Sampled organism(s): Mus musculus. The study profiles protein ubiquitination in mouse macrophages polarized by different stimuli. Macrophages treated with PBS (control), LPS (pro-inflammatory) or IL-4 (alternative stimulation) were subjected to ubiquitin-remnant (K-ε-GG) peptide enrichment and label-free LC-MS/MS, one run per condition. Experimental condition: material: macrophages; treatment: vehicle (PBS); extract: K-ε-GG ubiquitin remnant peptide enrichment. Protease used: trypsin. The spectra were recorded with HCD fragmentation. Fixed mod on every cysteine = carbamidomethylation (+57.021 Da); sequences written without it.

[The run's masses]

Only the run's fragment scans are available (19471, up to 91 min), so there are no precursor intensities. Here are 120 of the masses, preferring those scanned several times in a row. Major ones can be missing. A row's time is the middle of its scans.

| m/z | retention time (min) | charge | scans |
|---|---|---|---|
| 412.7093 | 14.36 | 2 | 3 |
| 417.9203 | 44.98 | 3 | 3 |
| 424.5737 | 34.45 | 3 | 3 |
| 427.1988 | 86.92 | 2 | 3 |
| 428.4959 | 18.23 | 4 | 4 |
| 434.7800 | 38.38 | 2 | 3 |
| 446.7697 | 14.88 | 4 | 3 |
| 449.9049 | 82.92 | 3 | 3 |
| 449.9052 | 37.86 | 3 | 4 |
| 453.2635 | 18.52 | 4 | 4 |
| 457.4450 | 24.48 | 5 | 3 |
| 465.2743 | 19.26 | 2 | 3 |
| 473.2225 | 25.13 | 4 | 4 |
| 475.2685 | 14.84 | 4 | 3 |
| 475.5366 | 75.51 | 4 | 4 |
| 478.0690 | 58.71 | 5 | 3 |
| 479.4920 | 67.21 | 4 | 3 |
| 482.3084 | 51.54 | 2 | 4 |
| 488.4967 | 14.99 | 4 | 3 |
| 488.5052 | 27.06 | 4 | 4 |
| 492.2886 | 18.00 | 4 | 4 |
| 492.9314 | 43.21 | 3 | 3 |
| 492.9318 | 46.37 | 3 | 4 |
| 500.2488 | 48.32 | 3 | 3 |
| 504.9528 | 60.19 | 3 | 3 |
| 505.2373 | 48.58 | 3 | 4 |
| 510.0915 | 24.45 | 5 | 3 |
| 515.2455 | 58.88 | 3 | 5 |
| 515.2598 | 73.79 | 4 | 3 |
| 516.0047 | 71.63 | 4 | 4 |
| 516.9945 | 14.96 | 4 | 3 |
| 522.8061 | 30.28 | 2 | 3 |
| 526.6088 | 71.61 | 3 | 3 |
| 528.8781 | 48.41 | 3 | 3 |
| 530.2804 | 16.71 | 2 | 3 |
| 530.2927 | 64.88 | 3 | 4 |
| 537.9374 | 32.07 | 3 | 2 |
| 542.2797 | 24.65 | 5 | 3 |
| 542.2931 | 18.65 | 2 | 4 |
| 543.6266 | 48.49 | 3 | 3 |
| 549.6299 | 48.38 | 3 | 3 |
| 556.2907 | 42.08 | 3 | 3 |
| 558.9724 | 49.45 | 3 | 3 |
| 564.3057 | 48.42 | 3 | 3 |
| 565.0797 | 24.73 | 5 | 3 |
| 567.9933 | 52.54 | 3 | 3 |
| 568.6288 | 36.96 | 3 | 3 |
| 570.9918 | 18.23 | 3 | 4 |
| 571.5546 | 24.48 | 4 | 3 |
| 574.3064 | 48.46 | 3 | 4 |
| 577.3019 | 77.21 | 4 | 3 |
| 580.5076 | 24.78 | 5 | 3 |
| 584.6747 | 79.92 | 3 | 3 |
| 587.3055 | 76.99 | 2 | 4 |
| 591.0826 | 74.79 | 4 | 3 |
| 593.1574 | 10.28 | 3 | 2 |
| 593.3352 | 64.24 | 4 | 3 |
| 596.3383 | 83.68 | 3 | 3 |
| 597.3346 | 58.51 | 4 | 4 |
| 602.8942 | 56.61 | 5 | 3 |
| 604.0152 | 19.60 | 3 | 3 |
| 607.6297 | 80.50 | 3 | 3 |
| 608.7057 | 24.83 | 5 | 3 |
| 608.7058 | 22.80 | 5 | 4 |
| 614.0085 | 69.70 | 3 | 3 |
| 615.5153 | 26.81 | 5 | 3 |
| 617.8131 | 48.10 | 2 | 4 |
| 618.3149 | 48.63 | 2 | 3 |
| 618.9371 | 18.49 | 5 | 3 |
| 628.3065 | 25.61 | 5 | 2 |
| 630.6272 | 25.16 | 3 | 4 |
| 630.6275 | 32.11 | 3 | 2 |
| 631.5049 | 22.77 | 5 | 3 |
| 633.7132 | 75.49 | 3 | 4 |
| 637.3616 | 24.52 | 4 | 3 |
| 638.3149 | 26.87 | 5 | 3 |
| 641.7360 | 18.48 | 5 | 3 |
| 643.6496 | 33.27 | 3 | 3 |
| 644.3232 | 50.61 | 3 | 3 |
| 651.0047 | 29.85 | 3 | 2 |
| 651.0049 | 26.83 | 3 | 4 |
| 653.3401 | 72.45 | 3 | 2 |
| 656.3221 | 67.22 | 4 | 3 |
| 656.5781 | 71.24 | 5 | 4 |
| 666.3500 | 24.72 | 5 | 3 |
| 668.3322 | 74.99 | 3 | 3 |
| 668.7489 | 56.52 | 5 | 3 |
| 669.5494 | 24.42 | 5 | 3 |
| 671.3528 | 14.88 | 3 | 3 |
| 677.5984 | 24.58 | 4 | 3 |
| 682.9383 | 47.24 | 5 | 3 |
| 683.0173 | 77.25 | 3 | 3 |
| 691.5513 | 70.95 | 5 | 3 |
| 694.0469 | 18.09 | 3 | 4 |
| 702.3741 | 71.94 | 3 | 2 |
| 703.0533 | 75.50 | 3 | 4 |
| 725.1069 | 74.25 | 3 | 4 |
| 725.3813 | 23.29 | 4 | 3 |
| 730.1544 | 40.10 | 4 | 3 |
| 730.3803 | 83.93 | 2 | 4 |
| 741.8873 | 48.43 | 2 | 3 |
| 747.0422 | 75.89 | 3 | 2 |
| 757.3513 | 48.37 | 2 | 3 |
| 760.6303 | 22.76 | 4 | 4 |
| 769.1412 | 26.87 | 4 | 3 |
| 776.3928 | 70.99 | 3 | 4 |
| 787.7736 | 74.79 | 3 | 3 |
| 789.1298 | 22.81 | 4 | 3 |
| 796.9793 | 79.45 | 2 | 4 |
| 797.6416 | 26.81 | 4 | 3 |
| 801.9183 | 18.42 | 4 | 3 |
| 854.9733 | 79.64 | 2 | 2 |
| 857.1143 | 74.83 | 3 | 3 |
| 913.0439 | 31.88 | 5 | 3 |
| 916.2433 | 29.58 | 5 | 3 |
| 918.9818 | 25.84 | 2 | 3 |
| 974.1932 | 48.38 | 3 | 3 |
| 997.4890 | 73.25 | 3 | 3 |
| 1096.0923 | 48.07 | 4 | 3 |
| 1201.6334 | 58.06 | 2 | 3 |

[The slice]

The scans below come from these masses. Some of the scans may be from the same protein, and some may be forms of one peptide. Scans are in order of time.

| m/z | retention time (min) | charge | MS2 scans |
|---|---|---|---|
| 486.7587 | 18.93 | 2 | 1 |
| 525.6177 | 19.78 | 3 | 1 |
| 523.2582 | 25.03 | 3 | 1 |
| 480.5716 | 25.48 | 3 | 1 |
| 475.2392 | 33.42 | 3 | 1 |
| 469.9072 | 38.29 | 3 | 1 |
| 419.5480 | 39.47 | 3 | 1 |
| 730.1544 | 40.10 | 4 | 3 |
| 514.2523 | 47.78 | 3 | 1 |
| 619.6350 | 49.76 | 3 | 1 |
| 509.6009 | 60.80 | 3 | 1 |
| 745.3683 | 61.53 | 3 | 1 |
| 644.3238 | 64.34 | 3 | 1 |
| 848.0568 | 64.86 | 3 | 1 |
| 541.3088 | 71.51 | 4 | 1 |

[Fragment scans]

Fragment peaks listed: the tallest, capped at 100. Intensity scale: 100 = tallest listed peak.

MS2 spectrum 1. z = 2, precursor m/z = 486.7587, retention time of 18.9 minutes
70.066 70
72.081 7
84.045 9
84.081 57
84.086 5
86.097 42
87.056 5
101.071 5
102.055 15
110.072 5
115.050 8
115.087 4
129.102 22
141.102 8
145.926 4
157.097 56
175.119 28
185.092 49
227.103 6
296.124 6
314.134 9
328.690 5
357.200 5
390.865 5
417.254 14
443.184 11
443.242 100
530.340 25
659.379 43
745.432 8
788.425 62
Proposed peptide: SPEEIK[+114.0429]R
Chance of being right: 0.99
Also possible: nothing close
From: 3-mercaptopyruvate sulfurtransferase (Mpst, Q99J99)
Annotation:
* 70.07 = imm P
* 84.05 = imm E-H2O
* 86.10 = imm L/I
* 102.06 = imm E
* 157.10 = a2
* 175.12 = y1
* 185.09 = b2
* 227.10 = int. PE
* 296.12 = b3-H2O
* 314.13 = b3
* 417.25 = y2
* 443.24 = y6++
* 530.34 = y3
* 659.38 = y4
* 788.43 = y5

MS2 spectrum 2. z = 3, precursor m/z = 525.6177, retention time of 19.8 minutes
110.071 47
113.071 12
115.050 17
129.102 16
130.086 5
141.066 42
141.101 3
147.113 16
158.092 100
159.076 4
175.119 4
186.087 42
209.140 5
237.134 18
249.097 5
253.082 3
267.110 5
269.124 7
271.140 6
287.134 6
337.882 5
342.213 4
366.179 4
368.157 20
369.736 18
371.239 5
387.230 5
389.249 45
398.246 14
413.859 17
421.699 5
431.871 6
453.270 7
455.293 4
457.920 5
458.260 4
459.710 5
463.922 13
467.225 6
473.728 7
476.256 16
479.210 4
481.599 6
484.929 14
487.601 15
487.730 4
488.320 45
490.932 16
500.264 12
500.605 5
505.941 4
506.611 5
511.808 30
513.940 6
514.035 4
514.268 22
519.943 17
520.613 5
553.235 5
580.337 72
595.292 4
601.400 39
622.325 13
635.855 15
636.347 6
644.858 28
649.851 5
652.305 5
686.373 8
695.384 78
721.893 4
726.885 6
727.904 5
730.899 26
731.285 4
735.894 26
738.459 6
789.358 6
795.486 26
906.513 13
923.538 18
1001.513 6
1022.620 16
Proposed peptide: NATEHVQGHLVK[+114.0429]K
Chance of being right: 0.99
Also possible: nothing close
From: Beta-adrenergic receptor kinase 1 (Grk2, Q99MK8)
Annotation:
* 110.07 = imm H
* 129.10 = y1-H2O
* 130.09 = y1-NH3
* 147.11 = y1
* 158.09 = a2
* 186.09 = b2
* 209.14 = int. HV-CO
* 237.13 = int. HV
* 249.10 = int. EH-H2O
* 267.11 = int. EH
* 269.12 = b3-H2O
* 287.13 = b3
* 342.21 = int. VK[+114.0429]
* 366.18 = int. EHV
* 368.16 = int. TEH
* 369.74 = y5++
* 371.24 = y2-H2O
* 389.25 = y2
* 398.25 = y6++
* 463.92 = y11+++
* 467.23 = int. TEHV
* 479.21 = b9-NH3++
* 487.60 = y12+++
* 487.73 = b9++
* 488.32 = y3
* 511.81 = y8++
* 519.94 = parent-NH3+++
* 553.24 = b5
* 580.34 = y9++
* 601.40 = y4
* 635.86 = y10-H2O++
* 636.35 = y10-NH3++
* 644.86 = y10++
* 652.31 = b6
* 686.37 = y11-H2O++
* 695.38 = y11++
* 721.89 = y12-H2O++
* 730.90 = y12++
* 738.46 = y5
* 795.49 = y6
* 906.51 = y7-NH3
* 923.54 = y7
* 1022.62 = y8

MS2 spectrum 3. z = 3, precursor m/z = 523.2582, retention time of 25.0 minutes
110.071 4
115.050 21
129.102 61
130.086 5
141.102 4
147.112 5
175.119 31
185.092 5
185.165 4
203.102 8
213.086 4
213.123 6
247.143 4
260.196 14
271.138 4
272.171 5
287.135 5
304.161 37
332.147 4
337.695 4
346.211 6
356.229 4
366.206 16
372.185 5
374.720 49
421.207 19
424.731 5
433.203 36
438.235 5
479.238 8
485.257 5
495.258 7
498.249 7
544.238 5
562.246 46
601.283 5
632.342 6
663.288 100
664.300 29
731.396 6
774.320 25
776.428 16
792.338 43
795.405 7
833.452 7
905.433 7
Proposed peptide: KYEK[+114.0429]LETEEER
Chance of being right: 0.99
Also possible: nothing close
From: Beta-adrenergic receptor kinase 1 (Grk2, Q99MK8)
Annotation:
* 175.12 = y1
* 287.14 = y2-NH3
* 304.16 = y2
* 332.15 = y5++
* 356.23 = int. K[+114.0429]L
* 372.19 = int. EK[+114.0429]
* 421.21 = b3
* 433.20 = y3
* 544.24 = y4-H2O
* 562.25 = y4
* 663.29 = y5
* 774.32 = y6-H2O
* 776.43 = b5
* 792.34 = y6

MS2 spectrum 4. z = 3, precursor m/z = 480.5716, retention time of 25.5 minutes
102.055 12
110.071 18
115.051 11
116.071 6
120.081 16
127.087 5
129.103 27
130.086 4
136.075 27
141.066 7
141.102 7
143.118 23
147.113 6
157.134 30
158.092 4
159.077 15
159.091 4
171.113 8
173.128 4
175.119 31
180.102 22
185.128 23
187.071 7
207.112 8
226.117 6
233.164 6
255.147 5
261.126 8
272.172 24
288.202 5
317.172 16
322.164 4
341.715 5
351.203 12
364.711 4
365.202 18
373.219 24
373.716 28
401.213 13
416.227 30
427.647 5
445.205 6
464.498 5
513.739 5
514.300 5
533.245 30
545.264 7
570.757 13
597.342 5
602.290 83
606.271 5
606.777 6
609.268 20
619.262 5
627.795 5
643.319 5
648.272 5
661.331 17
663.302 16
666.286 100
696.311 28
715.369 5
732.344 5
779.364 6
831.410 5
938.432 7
Proposed peptide: LM[+15.9949]K[+114.0429]SAIGEGM[+15.9949]TR
Chance of being right: 0.90
Also possible: nothing close
From: V-type proton ATPase subunit B, brain isoform (Atp6v1b2, P62814) (or a close relative)
Annotation:
* 102.06 = imm E
* 158.09 = y1-NH3
* 175.12 = y1
* 261.13 = b2
* 322.16 = b5-H2O++
* 401.21 = int. K[+114.0429]SA
* 416.23 = b7++
* 514.30 = int. K[+114.0429]SAI
* 545.26 = y5-CH4SO
* 602.29 = y6-CH4SO
* 609.27 = y5
* 643.32 = b5-H2O
* 648.27 = y6-H2O
* 661.33 = b5
* 666.29 = y6
* 715.37 = y7-CH4SO
* 779.36 = y7

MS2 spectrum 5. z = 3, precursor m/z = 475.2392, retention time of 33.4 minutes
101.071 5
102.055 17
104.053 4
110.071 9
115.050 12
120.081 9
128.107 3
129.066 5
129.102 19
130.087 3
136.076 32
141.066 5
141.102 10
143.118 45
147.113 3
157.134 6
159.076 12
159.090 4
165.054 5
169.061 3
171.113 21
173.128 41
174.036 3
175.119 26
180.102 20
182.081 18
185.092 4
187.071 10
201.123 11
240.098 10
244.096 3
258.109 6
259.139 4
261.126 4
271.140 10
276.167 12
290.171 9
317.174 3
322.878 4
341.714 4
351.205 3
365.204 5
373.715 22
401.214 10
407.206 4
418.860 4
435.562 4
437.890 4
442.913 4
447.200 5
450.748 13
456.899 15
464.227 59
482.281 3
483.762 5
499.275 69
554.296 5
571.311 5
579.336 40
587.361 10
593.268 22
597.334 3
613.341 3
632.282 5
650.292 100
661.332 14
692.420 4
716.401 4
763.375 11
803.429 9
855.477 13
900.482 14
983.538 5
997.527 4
Relative to scan 4, the neutral mass is about 16.00 Da lighter. The peaks in common include that scan's b2, b5 and y1. Shifted by that mass: scan 4's y5 to 593.27, y6 to 650.29, y7 to 763.38.
Proposed peptide: LM[+15.9949]K[+114.0429]SAIGEGMTR
Chance of being right: 0.99
Also possible: nothing close
From: V-type proton ATPase subunit B, brain isoform (Atp6v1b2, P62814) (or a close relative)
Annotation:
* 102.06 = imm E
* 104.05 = imm M
* 175.12 = y1
* 259.14 = y2-NH3
* 261.13 = b2
* 276.17 = y2
* 401.21 = int. K[+114.0429]SA
* 407.21 = y3
* 447.20 = y4-NH3
* 464.23 = y4
* 593.27 = y5
* 597.33 = b5-CH4SO
* 632.28 = y6-H2O
* 650.29 = y6
* 661.33 = b5
* 763.38 = y7

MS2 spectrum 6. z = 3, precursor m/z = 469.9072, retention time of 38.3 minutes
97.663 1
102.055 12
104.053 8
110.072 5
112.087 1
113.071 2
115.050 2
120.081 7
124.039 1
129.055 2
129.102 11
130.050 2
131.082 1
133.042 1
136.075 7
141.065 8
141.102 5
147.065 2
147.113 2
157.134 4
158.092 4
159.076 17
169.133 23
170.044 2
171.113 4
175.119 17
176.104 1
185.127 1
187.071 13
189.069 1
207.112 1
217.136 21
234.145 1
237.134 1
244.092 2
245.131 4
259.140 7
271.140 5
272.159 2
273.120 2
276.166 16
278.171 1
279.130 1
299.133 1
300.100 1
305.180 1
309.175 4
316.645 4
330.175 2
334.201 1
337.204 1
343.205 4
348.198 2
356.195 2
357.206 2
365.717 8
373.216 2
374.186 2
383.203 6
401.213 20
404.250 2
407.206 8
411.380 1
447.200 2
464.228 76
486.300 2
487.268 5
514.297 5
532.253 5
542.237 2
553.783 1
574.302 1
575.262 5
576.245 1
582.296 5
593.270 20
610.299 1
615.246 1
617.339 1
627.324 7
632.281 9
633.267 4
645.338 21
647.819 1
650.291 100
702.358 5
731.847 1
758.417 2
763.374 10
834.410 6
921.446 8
Against scan 5, this peptide measures about 16.00 Da lighter. Shared peaks include that scan's y1, y2, y3, y4, y5, y6 and y7. Moved by the same mass: that scan's b2 to 245.13, b5 to 645.34.
Proposed peptide: LMK[+114.0429]SAIGEGMTR
Chance of being right: 0.99
Also possible: nothing close
From: V-type proton ATPase subunit B, brain isoform (Atp6v1b2, P62814) (or a close relative)
Annotation:
* 102.06 = imm E
* 104.05 = imm M
* 112.09 = imm R-NH3
* 131.08 = int. SA-CO
* 141.07 = int. SA-H2O
* 157.13 = int. AI-CO
* 158.09 = y1-NH3
* 159.08 = int. SA
* 171.11 = int. IG
* 175.12 = y1
* 185.13 = int. AI
* 187.07 = int. GE
* 189.07 = int. GM
* 217.14 = a2
* 244.09 = int. GEG
* 245.13 = b2
* 259.14 = y2-NH3
* 272.16 = int. SAI
* 276.17 = y2
* 316.65 = y6-H2O++
* 330.18 = int. K[+114.0429]S
* 374.19 = int. MK[+114.0429]
* 383.20 = int. K[+114.0429]SA-H2O
* 401.21 = int. K[+114.0429]SA
* 407.21 = y3
* 447.20 = y4-NH3
* 464.23 = y4
* 487.27 = b3
* 514.30 = int. K[+114.0429]SAI
* 532.25 = int. MK[+114.0429]SA
* 574.30 = b4
* 575.26 = y5-H2O
* 576.25 = y5-NH3
* 582.30 = y10++
* 593.27 = y5
* 617.34 = a5
* 627.32 = b5-H2O
* 632.28 = y6-H2O
* 633.27 = y6-NH3
* 645.34 = b5
* 647.82 = y11++
* 650.29 = y6
* 758.42 = b6
* 763.37 = y7
* 834.41 = y8
* 921.45 = y9

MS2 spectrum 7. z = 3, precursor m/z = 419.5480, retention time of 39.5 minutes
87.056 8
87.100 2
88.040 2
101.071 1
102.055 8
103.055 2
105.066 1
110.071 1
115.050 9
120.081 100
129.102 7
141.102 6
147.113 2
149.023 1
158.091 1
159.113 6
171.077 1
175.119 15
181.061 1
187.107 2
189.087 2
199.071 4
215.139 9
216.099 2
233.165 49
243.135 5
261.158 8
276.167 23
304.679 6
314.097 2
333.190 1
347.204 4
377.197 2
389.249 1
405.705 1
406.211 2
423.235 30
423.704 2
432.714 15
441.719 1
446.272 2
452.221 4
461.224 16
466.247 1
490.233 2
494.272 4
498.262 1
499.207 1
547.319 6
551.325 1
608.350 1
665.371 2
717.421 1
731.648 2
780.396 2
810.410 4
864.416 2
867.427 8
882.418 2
Proposed peptide: FIESDK[+114.0429]FTR
Chance of being right: 0.99
Also possible: nothing close
From: Beta-adrenergic receptor kinase 1 (Grk2, Q99MK8)
Annotation:
* 88.04 = imm D
* 102.06 = imm E
* 120.08 = imm F
* 158.09 = y1-NH3
* 175.12 = y1
* 215.14 = int. IE-CO
* 233.17 = a2
* 243.14 = int. IE
* 261.16 = b2
* 276.17 = y2
* 333.19 = y4++
* 406.21 = y3-NH3
* 423.24 = y3
* 490.23 = y7-NH3++
* 665.37 = y4
* 780.40 = y5
* 867.43 = y6

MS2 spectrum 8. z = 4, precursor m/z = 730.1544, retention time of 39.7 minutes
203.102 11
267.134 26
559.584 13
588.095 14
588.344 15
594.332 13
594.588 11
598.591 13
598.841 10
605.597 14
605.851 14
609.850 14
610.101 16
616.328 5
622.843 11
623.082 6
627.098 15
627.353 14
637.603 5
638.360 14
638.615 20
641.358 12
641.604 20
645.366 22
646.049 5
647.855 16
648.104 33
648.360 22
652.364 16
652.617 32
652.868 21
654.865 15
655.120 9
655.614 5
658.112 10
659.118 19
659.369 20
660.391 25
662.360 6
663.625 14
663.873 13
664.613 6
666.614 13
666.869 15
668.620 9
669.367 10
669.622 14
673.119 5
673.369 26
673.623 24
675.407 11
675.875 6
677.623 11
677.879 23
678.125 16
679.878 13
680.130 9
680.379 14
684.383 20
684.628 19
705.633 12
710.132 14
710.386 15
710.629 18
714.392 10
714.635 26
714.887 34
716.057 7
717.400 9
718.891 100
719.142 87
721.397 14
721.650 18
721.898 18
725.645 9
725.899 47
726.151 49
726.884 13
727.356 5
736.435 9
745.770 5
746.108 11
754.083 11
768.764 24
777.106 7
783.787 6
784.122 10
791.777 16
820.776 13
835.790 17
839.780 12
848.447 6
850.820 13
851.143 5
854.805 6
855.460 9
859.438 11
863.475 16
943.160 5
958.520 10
Proposed peptide: unassigned

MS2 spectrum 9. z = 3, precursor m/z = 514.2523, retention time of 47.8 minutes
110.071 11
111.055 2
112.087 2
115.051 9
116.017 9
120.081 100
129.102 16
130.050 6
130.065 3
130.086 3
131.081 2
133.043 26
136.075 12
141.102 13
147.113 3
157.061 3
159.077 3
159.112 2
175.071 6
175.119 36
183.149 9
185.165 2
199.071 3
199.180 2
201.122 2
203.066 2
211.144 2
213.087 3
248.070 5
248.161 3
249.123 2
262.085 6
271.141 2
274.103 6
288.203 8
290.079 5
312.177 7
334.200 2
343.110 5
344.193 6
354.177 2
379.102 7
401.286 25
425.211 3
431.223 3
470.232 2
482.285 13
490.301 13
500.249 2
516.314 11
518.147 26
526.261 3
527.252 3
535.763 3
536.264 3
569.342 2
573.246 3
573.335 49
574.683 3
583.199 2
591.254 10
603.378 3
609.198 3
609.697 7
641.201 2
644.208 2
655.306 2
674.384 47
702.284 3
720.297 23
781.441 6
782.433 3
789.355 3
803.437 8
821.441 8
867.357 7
Proposed peptide: K[+114.0429]TSCEFTGDILR
Chance of being right: 0.99
Also possible: nothing close
From: V-type proton ATPase subunit B, brain isoform (Atp6v1b2, P62814)
Annotation:
* 112.09 = imm R-NH3
* 120.08 = imm F
* 131.08 = int. TG-CO
* 133.04 = imm C(cam)
* 159.08 = int. TG
* 175.12 = y1
* 248.07 = int. SC
* 249.12 = int. FT
* 262.09 = int. CE-CO
* 274.10 = int. TGD
* 288.20 = y2
* 290.08 = int. CE
* 344.19 = b2
* 401.29 = y3
* 431.22 = b3
* 516.31 = y4
* 573.25 = b4-H2O
* 573.34 = y5
* 591.25 = b4
* 674.38 = y6
* 702.28 = b5-H2O
* 720.30 = b5
* 803.44 = y7-H2O
* 867.36 = b6

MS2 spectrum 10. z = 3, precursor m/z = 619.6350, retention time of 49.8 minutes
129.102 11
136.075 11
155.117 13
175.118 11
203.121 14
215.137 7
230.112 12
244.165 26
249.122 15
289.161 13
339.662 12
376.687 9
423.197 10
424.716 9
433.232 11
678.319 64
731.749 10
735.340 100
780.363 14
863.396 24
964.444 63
Proposed peptide: FEK[+114.0429]NFITQGPYENR
Chance of being right: 0.99
Also possible: nothing close
From: V-type proton ATPase subunit B, brain isoform (Atp6v1b2, P62814) (or a close relative)
Annotation:
* 136.08 = imm Y
* 175.12 = y1
* 215.14 = int. IT
* 230.11 = int. TQ
* 249.12 = a2
* 289.16 = y2
* 339.66 = y5++
* 423.20 = y7-H2O++
* 678.32 = y5
* 735.34 = y6
* 780.36 = b5
* 863.40 = y7
* 964.44 = y8

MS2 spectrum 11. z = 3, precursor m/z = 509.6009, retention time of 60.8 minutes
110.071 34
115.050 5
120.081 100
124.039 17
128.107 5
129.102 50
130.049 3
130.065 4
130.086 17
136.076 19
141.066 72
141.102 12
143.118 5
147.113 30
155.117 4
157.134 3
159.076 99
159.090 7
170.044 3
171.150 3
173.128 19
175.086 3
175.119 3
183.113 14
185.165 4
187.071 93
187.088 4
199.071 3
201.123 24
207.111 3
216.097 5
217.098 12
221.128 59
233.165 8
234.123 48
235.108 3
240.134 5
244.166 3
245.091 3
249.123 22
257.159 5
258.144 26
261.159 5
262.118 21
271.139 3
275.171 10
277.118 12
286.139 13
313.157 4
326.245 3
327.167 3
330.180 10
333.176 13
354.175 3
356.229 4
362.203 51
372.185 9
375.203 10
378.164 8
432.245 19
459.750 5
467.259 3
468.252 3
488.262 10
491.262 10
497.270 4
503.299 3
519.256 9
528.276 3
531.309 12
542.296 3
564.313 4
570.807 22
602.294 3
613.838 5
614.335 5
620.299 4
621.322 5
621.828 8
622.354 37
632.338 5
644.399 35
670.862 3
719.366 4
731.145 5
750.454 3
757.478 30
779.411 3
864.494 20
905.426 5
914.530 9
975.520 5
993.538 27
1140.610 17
Proposed peptide: GEVTFEK[+114.0429]IFSQK
Chance of being right: 0.99
Also possible: nothing close
From: Beta-adrenergic receptor kinase 1 (Grk2, Q99MK8)
Annotation:
* 120.08 = imm F
* 129.10 = y1-H2O
* 130.09 = y1-NH3
* 147.11 = y1
* 159.08 = a2
* 173.13 = int. VT-CO
* 183.11 = int. VT-H2O
* 187.07 = b2
* 201.12 = int. VT
* 207.11 = int. FS-CO
* 216.10 = int. SQ
* 217.10 = int. FS-H2O
* 221.13 = int. TF-CO
* 233.17 = int. IF-CO
* 235.11 = int. FS
* 249.12 = int. TF
* 257.16 = y2-H2O
* 258.14 = a3
* 261.16 = int. IF
* 275.17 = y2
* 277.12 = int. FE
* 286.14 = b3
* 354.18 = int. EK[+114.0429]-H2O
* 356.23 = int. K[+114.0429]I
* 362.20 = y3
* 372.19 = int. EK[+114.0429]
* 378.16 = int. TFE
* 488.26 = y7-H2O++
* 491.26 = y4-H2O
* 497.27 = y7++
* 503.30 = int. K[+114.0429]IF
* 519.26 = int. FEK[+114.0429]
* 570.81 = y8++
* 620.30 = int. TFEK[+114.0429]
* 621.32 = y9++
* 622.35 = y5
* 632.34 = int. FEK[+114.0429]I
* 670.86 = y10++
* 864.49 = y6
* 905.43 = b7
* 975.52 = y7-H2O
* 993.54 = y7
* 1140.61 = y8

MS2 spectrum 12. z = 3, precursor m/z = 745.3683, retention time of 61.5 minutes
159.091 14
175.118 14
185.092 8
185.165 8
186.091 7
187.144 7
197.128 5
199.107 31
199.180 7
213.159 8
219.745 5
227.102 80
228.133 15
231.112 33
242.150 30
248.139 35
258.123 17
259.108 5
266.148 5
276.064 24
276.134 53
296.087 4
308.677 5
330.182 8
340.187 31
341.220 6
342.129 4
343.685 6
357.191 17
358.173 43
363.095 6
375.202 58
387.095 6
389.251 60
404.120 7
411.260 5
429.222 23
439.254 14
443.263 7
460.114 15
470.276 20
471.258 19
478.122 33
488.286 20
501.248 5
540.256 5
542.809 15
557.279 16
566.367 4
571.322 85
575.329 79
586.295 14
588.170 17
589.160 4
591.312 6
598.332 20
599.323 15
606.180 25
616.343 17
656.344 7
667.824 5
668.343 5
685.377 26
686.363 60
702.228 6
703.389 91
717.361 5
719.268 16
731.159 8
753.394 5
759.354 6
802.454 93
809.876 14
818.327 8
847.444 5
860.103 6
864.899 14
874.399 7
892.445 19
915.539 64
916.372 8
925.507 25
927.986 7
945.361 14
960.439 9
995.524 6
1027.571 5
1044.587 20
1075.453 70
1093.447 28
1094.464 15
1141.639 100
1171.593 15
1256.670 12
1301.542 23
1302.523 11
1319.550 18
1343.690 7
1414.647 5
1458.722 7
Proposed peptide: QFVLQCDSDPELVQWK[+114.0429]K
Chance of being right: 0.95
Also possible: nothing close
From: Beta-adrenergic receptor kinase 1 (Grk2, Q99MK8)
Annotation:
* 159.09 = imm W
* 185.17 = int. VL-CO
* 199.11 = int. PE-CO
* 213.16 = int. VL
* 227.10 = int. PE
* 228.13 = int. VQ
* 242.15 = int. LQ
* 248.14 = a2
* 258.12 = b2-H2O
* 259.11 = b2-NH3
* 276.06 = int. CD
* 276.13 = b2
* 340.19 = int. PEL
* 341.22 = int. VLQ
* 342.13 = int. DPE
* 343.69 = y4-NH3++
* 357.19 = b3-H2O
* 358.17 = b3-NH3
* 363.10 = int. CDS
* 375.20 = b3
* 389.25 = y2
* 404.12 = int. QCD
* 429.22 = int. WK[+114.0429]
* 439.25 = int. PELV
* 470.28 = b4-H2O
* 471.26 = b4-NH3
* 478.12 = int. CDSD
* 488.29 = b4
* 501.25 = int. VLQC
* 557.28 = int. QWK[+114.0429]
* 571.32 = y8++
* 575.33 = y3
* 598.33 = b5-H2O
* 599.32 = b5-NH3
* 616.34 = b5
* 685.38 = y4-H2O
* 686.36 = y4-NH3
* 703.39 = y4
* 753.39 = int. PELVQW
* 759.35 = b6-NH3
* 802.45 = y5
* 809.88 = y12++
* 864.90 = y13-H2O++
* 915.54 = y6
* 1044.59 = y7
* 1075.45 = b9-H2O
* 1093.45 = b9
* 1141.64 = y8
* 1256.67 = y9
* 1301.54 = b11-H2O
* 1302.52 = b11-NH3
* 1319.55 = b11
* 1343.69 = y10
* 1414.65 = b12-H2O
* 1458.72 = y11

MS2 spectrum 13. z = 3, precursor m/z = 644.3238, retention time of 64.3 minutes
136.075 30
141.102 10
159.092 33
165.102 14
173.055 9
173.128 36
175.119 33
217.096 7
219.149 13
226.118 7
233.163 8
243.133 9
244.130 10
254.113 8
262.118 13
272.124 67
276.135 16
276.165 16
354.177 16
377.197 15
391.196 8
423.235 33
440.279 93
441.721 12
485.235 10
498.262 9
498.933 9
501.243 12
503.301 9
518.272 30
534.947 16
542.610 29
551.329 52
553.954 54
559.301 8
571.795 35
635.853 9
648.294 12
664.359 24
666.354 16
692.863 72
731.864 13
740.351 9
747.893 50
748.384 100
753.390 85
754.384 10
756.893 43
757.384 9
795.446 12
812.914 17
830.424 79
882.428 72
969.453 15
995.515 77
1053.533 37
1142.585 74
Relative to scan 7, this peptide measures about 674.33 Da heavier. The peaks in common include that scan's y1, y2 and y3.
Proposed peptide: GDVFQK[+114.0429]FIESDKFTR
Chance of being right: 0.99
Also possible: nothing close
From: Beta-adrenergic receptor kinase 1 (Grk2, Q99MK8)
Annotation:
* 173.06 = b2
* 175.12 = y1
* 243.13 = int. IE
* 244.13 = a3
* 254.11 = b3-H2O
* 272.12 = b3
* 276.14 = int. FQ
* 276.17 = y2
* 377.20 = y6++
* 391.20 = int. DKF
* 423.24 = y3
* 441.72 = y7++
* 498.26 = y8++
* 518.27 = int. FQK[+114.0429]
* 551.33 = y4
* 553.95 = y12+++
* 571.80 = y9++
* 666.35 = y5
* 692.86 = y10++
* 747.89 = y11-H2O++
* 748.38 = y11-NH3++
* 753.39 = y6
* 756.89 = y11++
* 830.42 = y12++
* 882.43 = y7
* 995.52 = y8
* 1142.59 = y9

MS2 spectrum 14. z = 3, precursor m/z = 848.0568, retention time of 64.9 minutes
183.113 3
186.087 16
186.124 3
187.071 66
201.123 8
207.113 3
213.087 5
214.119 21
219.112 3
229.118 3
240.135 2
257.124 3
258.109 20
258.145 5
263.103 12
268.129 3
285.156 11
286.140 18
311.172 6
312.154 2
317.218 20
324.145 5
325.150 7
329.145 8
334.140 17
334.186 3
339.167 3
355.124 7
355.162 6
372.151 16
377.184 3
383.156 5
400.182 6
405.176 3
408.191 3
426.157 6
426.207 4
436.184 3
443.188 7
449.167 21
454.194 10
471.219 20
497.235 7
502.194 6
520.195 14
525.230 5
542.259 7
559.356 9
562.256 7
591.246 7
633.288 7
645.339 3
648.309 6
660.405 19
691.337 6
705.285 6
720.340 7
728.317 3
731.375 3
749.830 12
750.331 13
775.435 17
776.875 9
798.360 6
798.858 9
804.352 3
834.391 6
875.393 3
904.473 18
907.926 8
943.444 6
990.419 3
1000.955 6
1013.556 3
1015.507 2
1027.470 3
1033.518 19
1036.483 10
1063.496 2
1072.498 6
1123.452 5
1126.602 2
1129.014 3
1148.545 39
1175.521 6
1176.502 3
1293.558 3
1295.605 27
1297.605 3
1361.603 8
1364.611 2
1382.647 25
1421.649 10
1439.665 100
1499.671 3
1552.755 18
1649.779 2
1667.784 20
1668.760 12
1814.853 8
Proposed peptide: GEVNAADAFDIGSFDEEDTK[+114.0429]GIK
Chance of being right: 0.99
Also possible: nothing close
From: Beta-adrenergic receptor kinase 1 (Grk2, Q99MK8) (or a close relative)
Annotation:
* 186.09 = int. NA
* 186.12 = int. VN-CO
* 187.07 = b2
* 201.12 = int. EV-CO
* 214.12 = int. VN
* 219.11 = int. AF
* 229.12 = int. EV
* 257.12 = int. NAA
* 258.11 = int. AAD
* 258.15 = a3
* 263.10 = int. FD
* 268.13 = b3-H2O
* 285.16 = int. VNA
* 286.14 = b3
* 317.22 = y3
* 329.15 = int. AADA
* 334.14 = int. DAF
* 372.15 = int. NAAD
* 383.16 = b4-NH3
* 400.18 = b4
* 405.18 = int. ADAF
* 449.17 = int. DAFD
* 454.19 = b5-NH3
* 471.22 = b5
* 525.23 = b6-NH3
* 542.26 = b6
* 559.36 = y4
* 648.31 = y10++
* 660.41 = y5
* 720.34 = y12++
* 728.32 = b8
* 775.44 = y6
* 776.88 = y13++
* 834.39 = y14++
* 875.39 = b9
* 904.47 = y7
* 907.93 = y15++
* 943.44 = y16++
* 990.42 = b10
* 1000.96 = y17++
* 1015.51 = y8-H2O
* 1027.47 = y18-H2O++
* 1033.52 = y8
* 1036.48 = y18++
* 1063.50 = y19-NH3++
* 1129.01 = y20++
* 1148.55 = y9
* 1295.61 = y10
* 1382.65 = y11
* 1421.65 = y12-H2O
* 1439.67 = y12
* 1552.76 = y13
* 1649.78 = y14-H2O
* 1667.78 = y14
* 1814.85 = y15

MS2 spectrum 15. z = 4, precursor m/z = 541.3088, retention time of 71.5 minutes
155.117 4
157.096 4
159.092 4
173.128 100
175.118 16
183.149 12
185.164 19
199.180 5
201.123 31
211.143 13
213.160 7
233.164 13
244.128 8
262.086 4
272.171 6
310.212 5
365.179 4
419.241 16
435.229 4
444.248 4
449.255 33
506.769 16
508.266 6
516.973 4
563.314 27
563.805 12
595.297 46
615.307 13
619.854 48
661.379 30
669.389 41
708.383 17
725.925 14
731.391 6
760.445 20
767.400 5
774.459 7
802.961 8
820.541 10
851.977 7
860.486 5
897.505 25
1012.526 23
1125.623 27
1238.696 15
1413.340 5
Proposed peptide: TVSGVNGPLVILDHVK[+114.0429]FPR
Chance of being right: 0.99
Also possible: nothing close
From: V-type proton ATPase subunit B, brain isoform (Atp6v1b2, P62814)
Annotation:
* 157.10 = int. GV
* 173.13 = a2
* 175.12 = y1
* 183.15 = int. PL-CO
* 185.16 = int. LV-CO
* 201.12 = b2
* 211.14 = int. PL
* 213.16 = int. LV
* 244.13 = int. VSG
* 272.17 = y2
* 310.21 = int. PLV
* 419.24 = y3
* 444.25 = b5
* 449.26 = y6++
* 506.77 = y7++
* 563.31 = y8++
* 615.31 = b7
* 619.85 = y9++
* 661.38 = y4
* 669.39 = y10++
* 725.93 = y11++
* 760.45 = y5
* 774.46 = y12++
* 802.96 = y13++
* 897.51 = y6
* 1012.53 = y7
* 1125.62 = y8
* 1238.70 = y9

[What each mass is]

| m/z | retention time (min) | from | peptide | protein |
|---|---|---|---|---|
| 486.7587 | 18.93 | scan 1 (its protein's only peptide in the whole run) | SPEEIK[+114.0429]R | Mpst (rests on one peptide) |
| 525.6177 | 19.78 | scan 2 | NATEHVQGHLVK[+114.0429]K | Grk2 |
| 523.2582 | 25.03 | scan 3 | KYEK[+114.0429]LETEEER | Grk2 |
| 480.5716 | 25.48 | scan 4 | LM[+15.9949]K[+114.0429]SAIGEGM[+15.9949]TR | Atp6v1b2 (or a close relative) |
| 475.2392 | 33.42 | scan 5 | LM[+15.9949]K[+114.0429]SAIGEGMTR | Atp6v1b2 (or a close relative) |
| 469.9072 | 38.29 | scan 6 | LMK[+114.0429]SAIGEGMTR | Atp6v1b2 (or a close relative) |
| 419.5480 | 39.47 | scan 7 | FIESDK[+114.0429]FTR | Grk2 |
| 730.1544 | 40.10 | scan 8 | not assigned | - |
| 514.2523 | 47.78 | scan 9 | K[+114.0429]TSCEFTGDILR | Atp6v1b2 |
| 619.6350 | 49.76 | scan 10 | FEK[+114.0429]NFITQGPYENR | Atp6v1b2 (or a close relative) |
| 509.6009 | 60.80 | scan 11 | GEVTFEK[+114.0429]IFSQK | Grk2 |
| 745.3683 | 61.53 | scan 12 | QFVLQCDSDPELVQWK[+114.0429]K | Grk2 |
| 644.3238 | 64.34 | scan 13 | GDVFQK[+114.0429]FIESDKFTR | Grk2 |
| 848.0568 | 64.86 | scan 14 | GEVNAADAFDIGSFDEEDTK[+114.0429]GIK | Grk2 (or a close relative) |
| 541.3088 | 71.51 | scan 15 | TVSGVNGPLVILDHVK[+114.0429]FPR | Atp6v1b2 |

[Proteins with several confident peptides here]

- Scans 2, 3, 7, 11, 12, 13 and 14: 7 peptides of Beta-adrenergic receptor kinase 1 (Grk2, Q99MK8). These scans cover residues 51-62, 91-101, 127-139, 159-173, 475-497 and 629-645 of its 689 residues. 1 of the peptides could also come from a close relative.
- Scans 4, 5, 6, 9, 10 and 15: 4 peptides of V-type proton ATPase subunit B, brain isoform (Atp6v1b2, P62814). These scans cover residues 49-67, 109-120, 401-412 and 458-471 of its 511 residues. 2 of the peptides could also come from a close relative.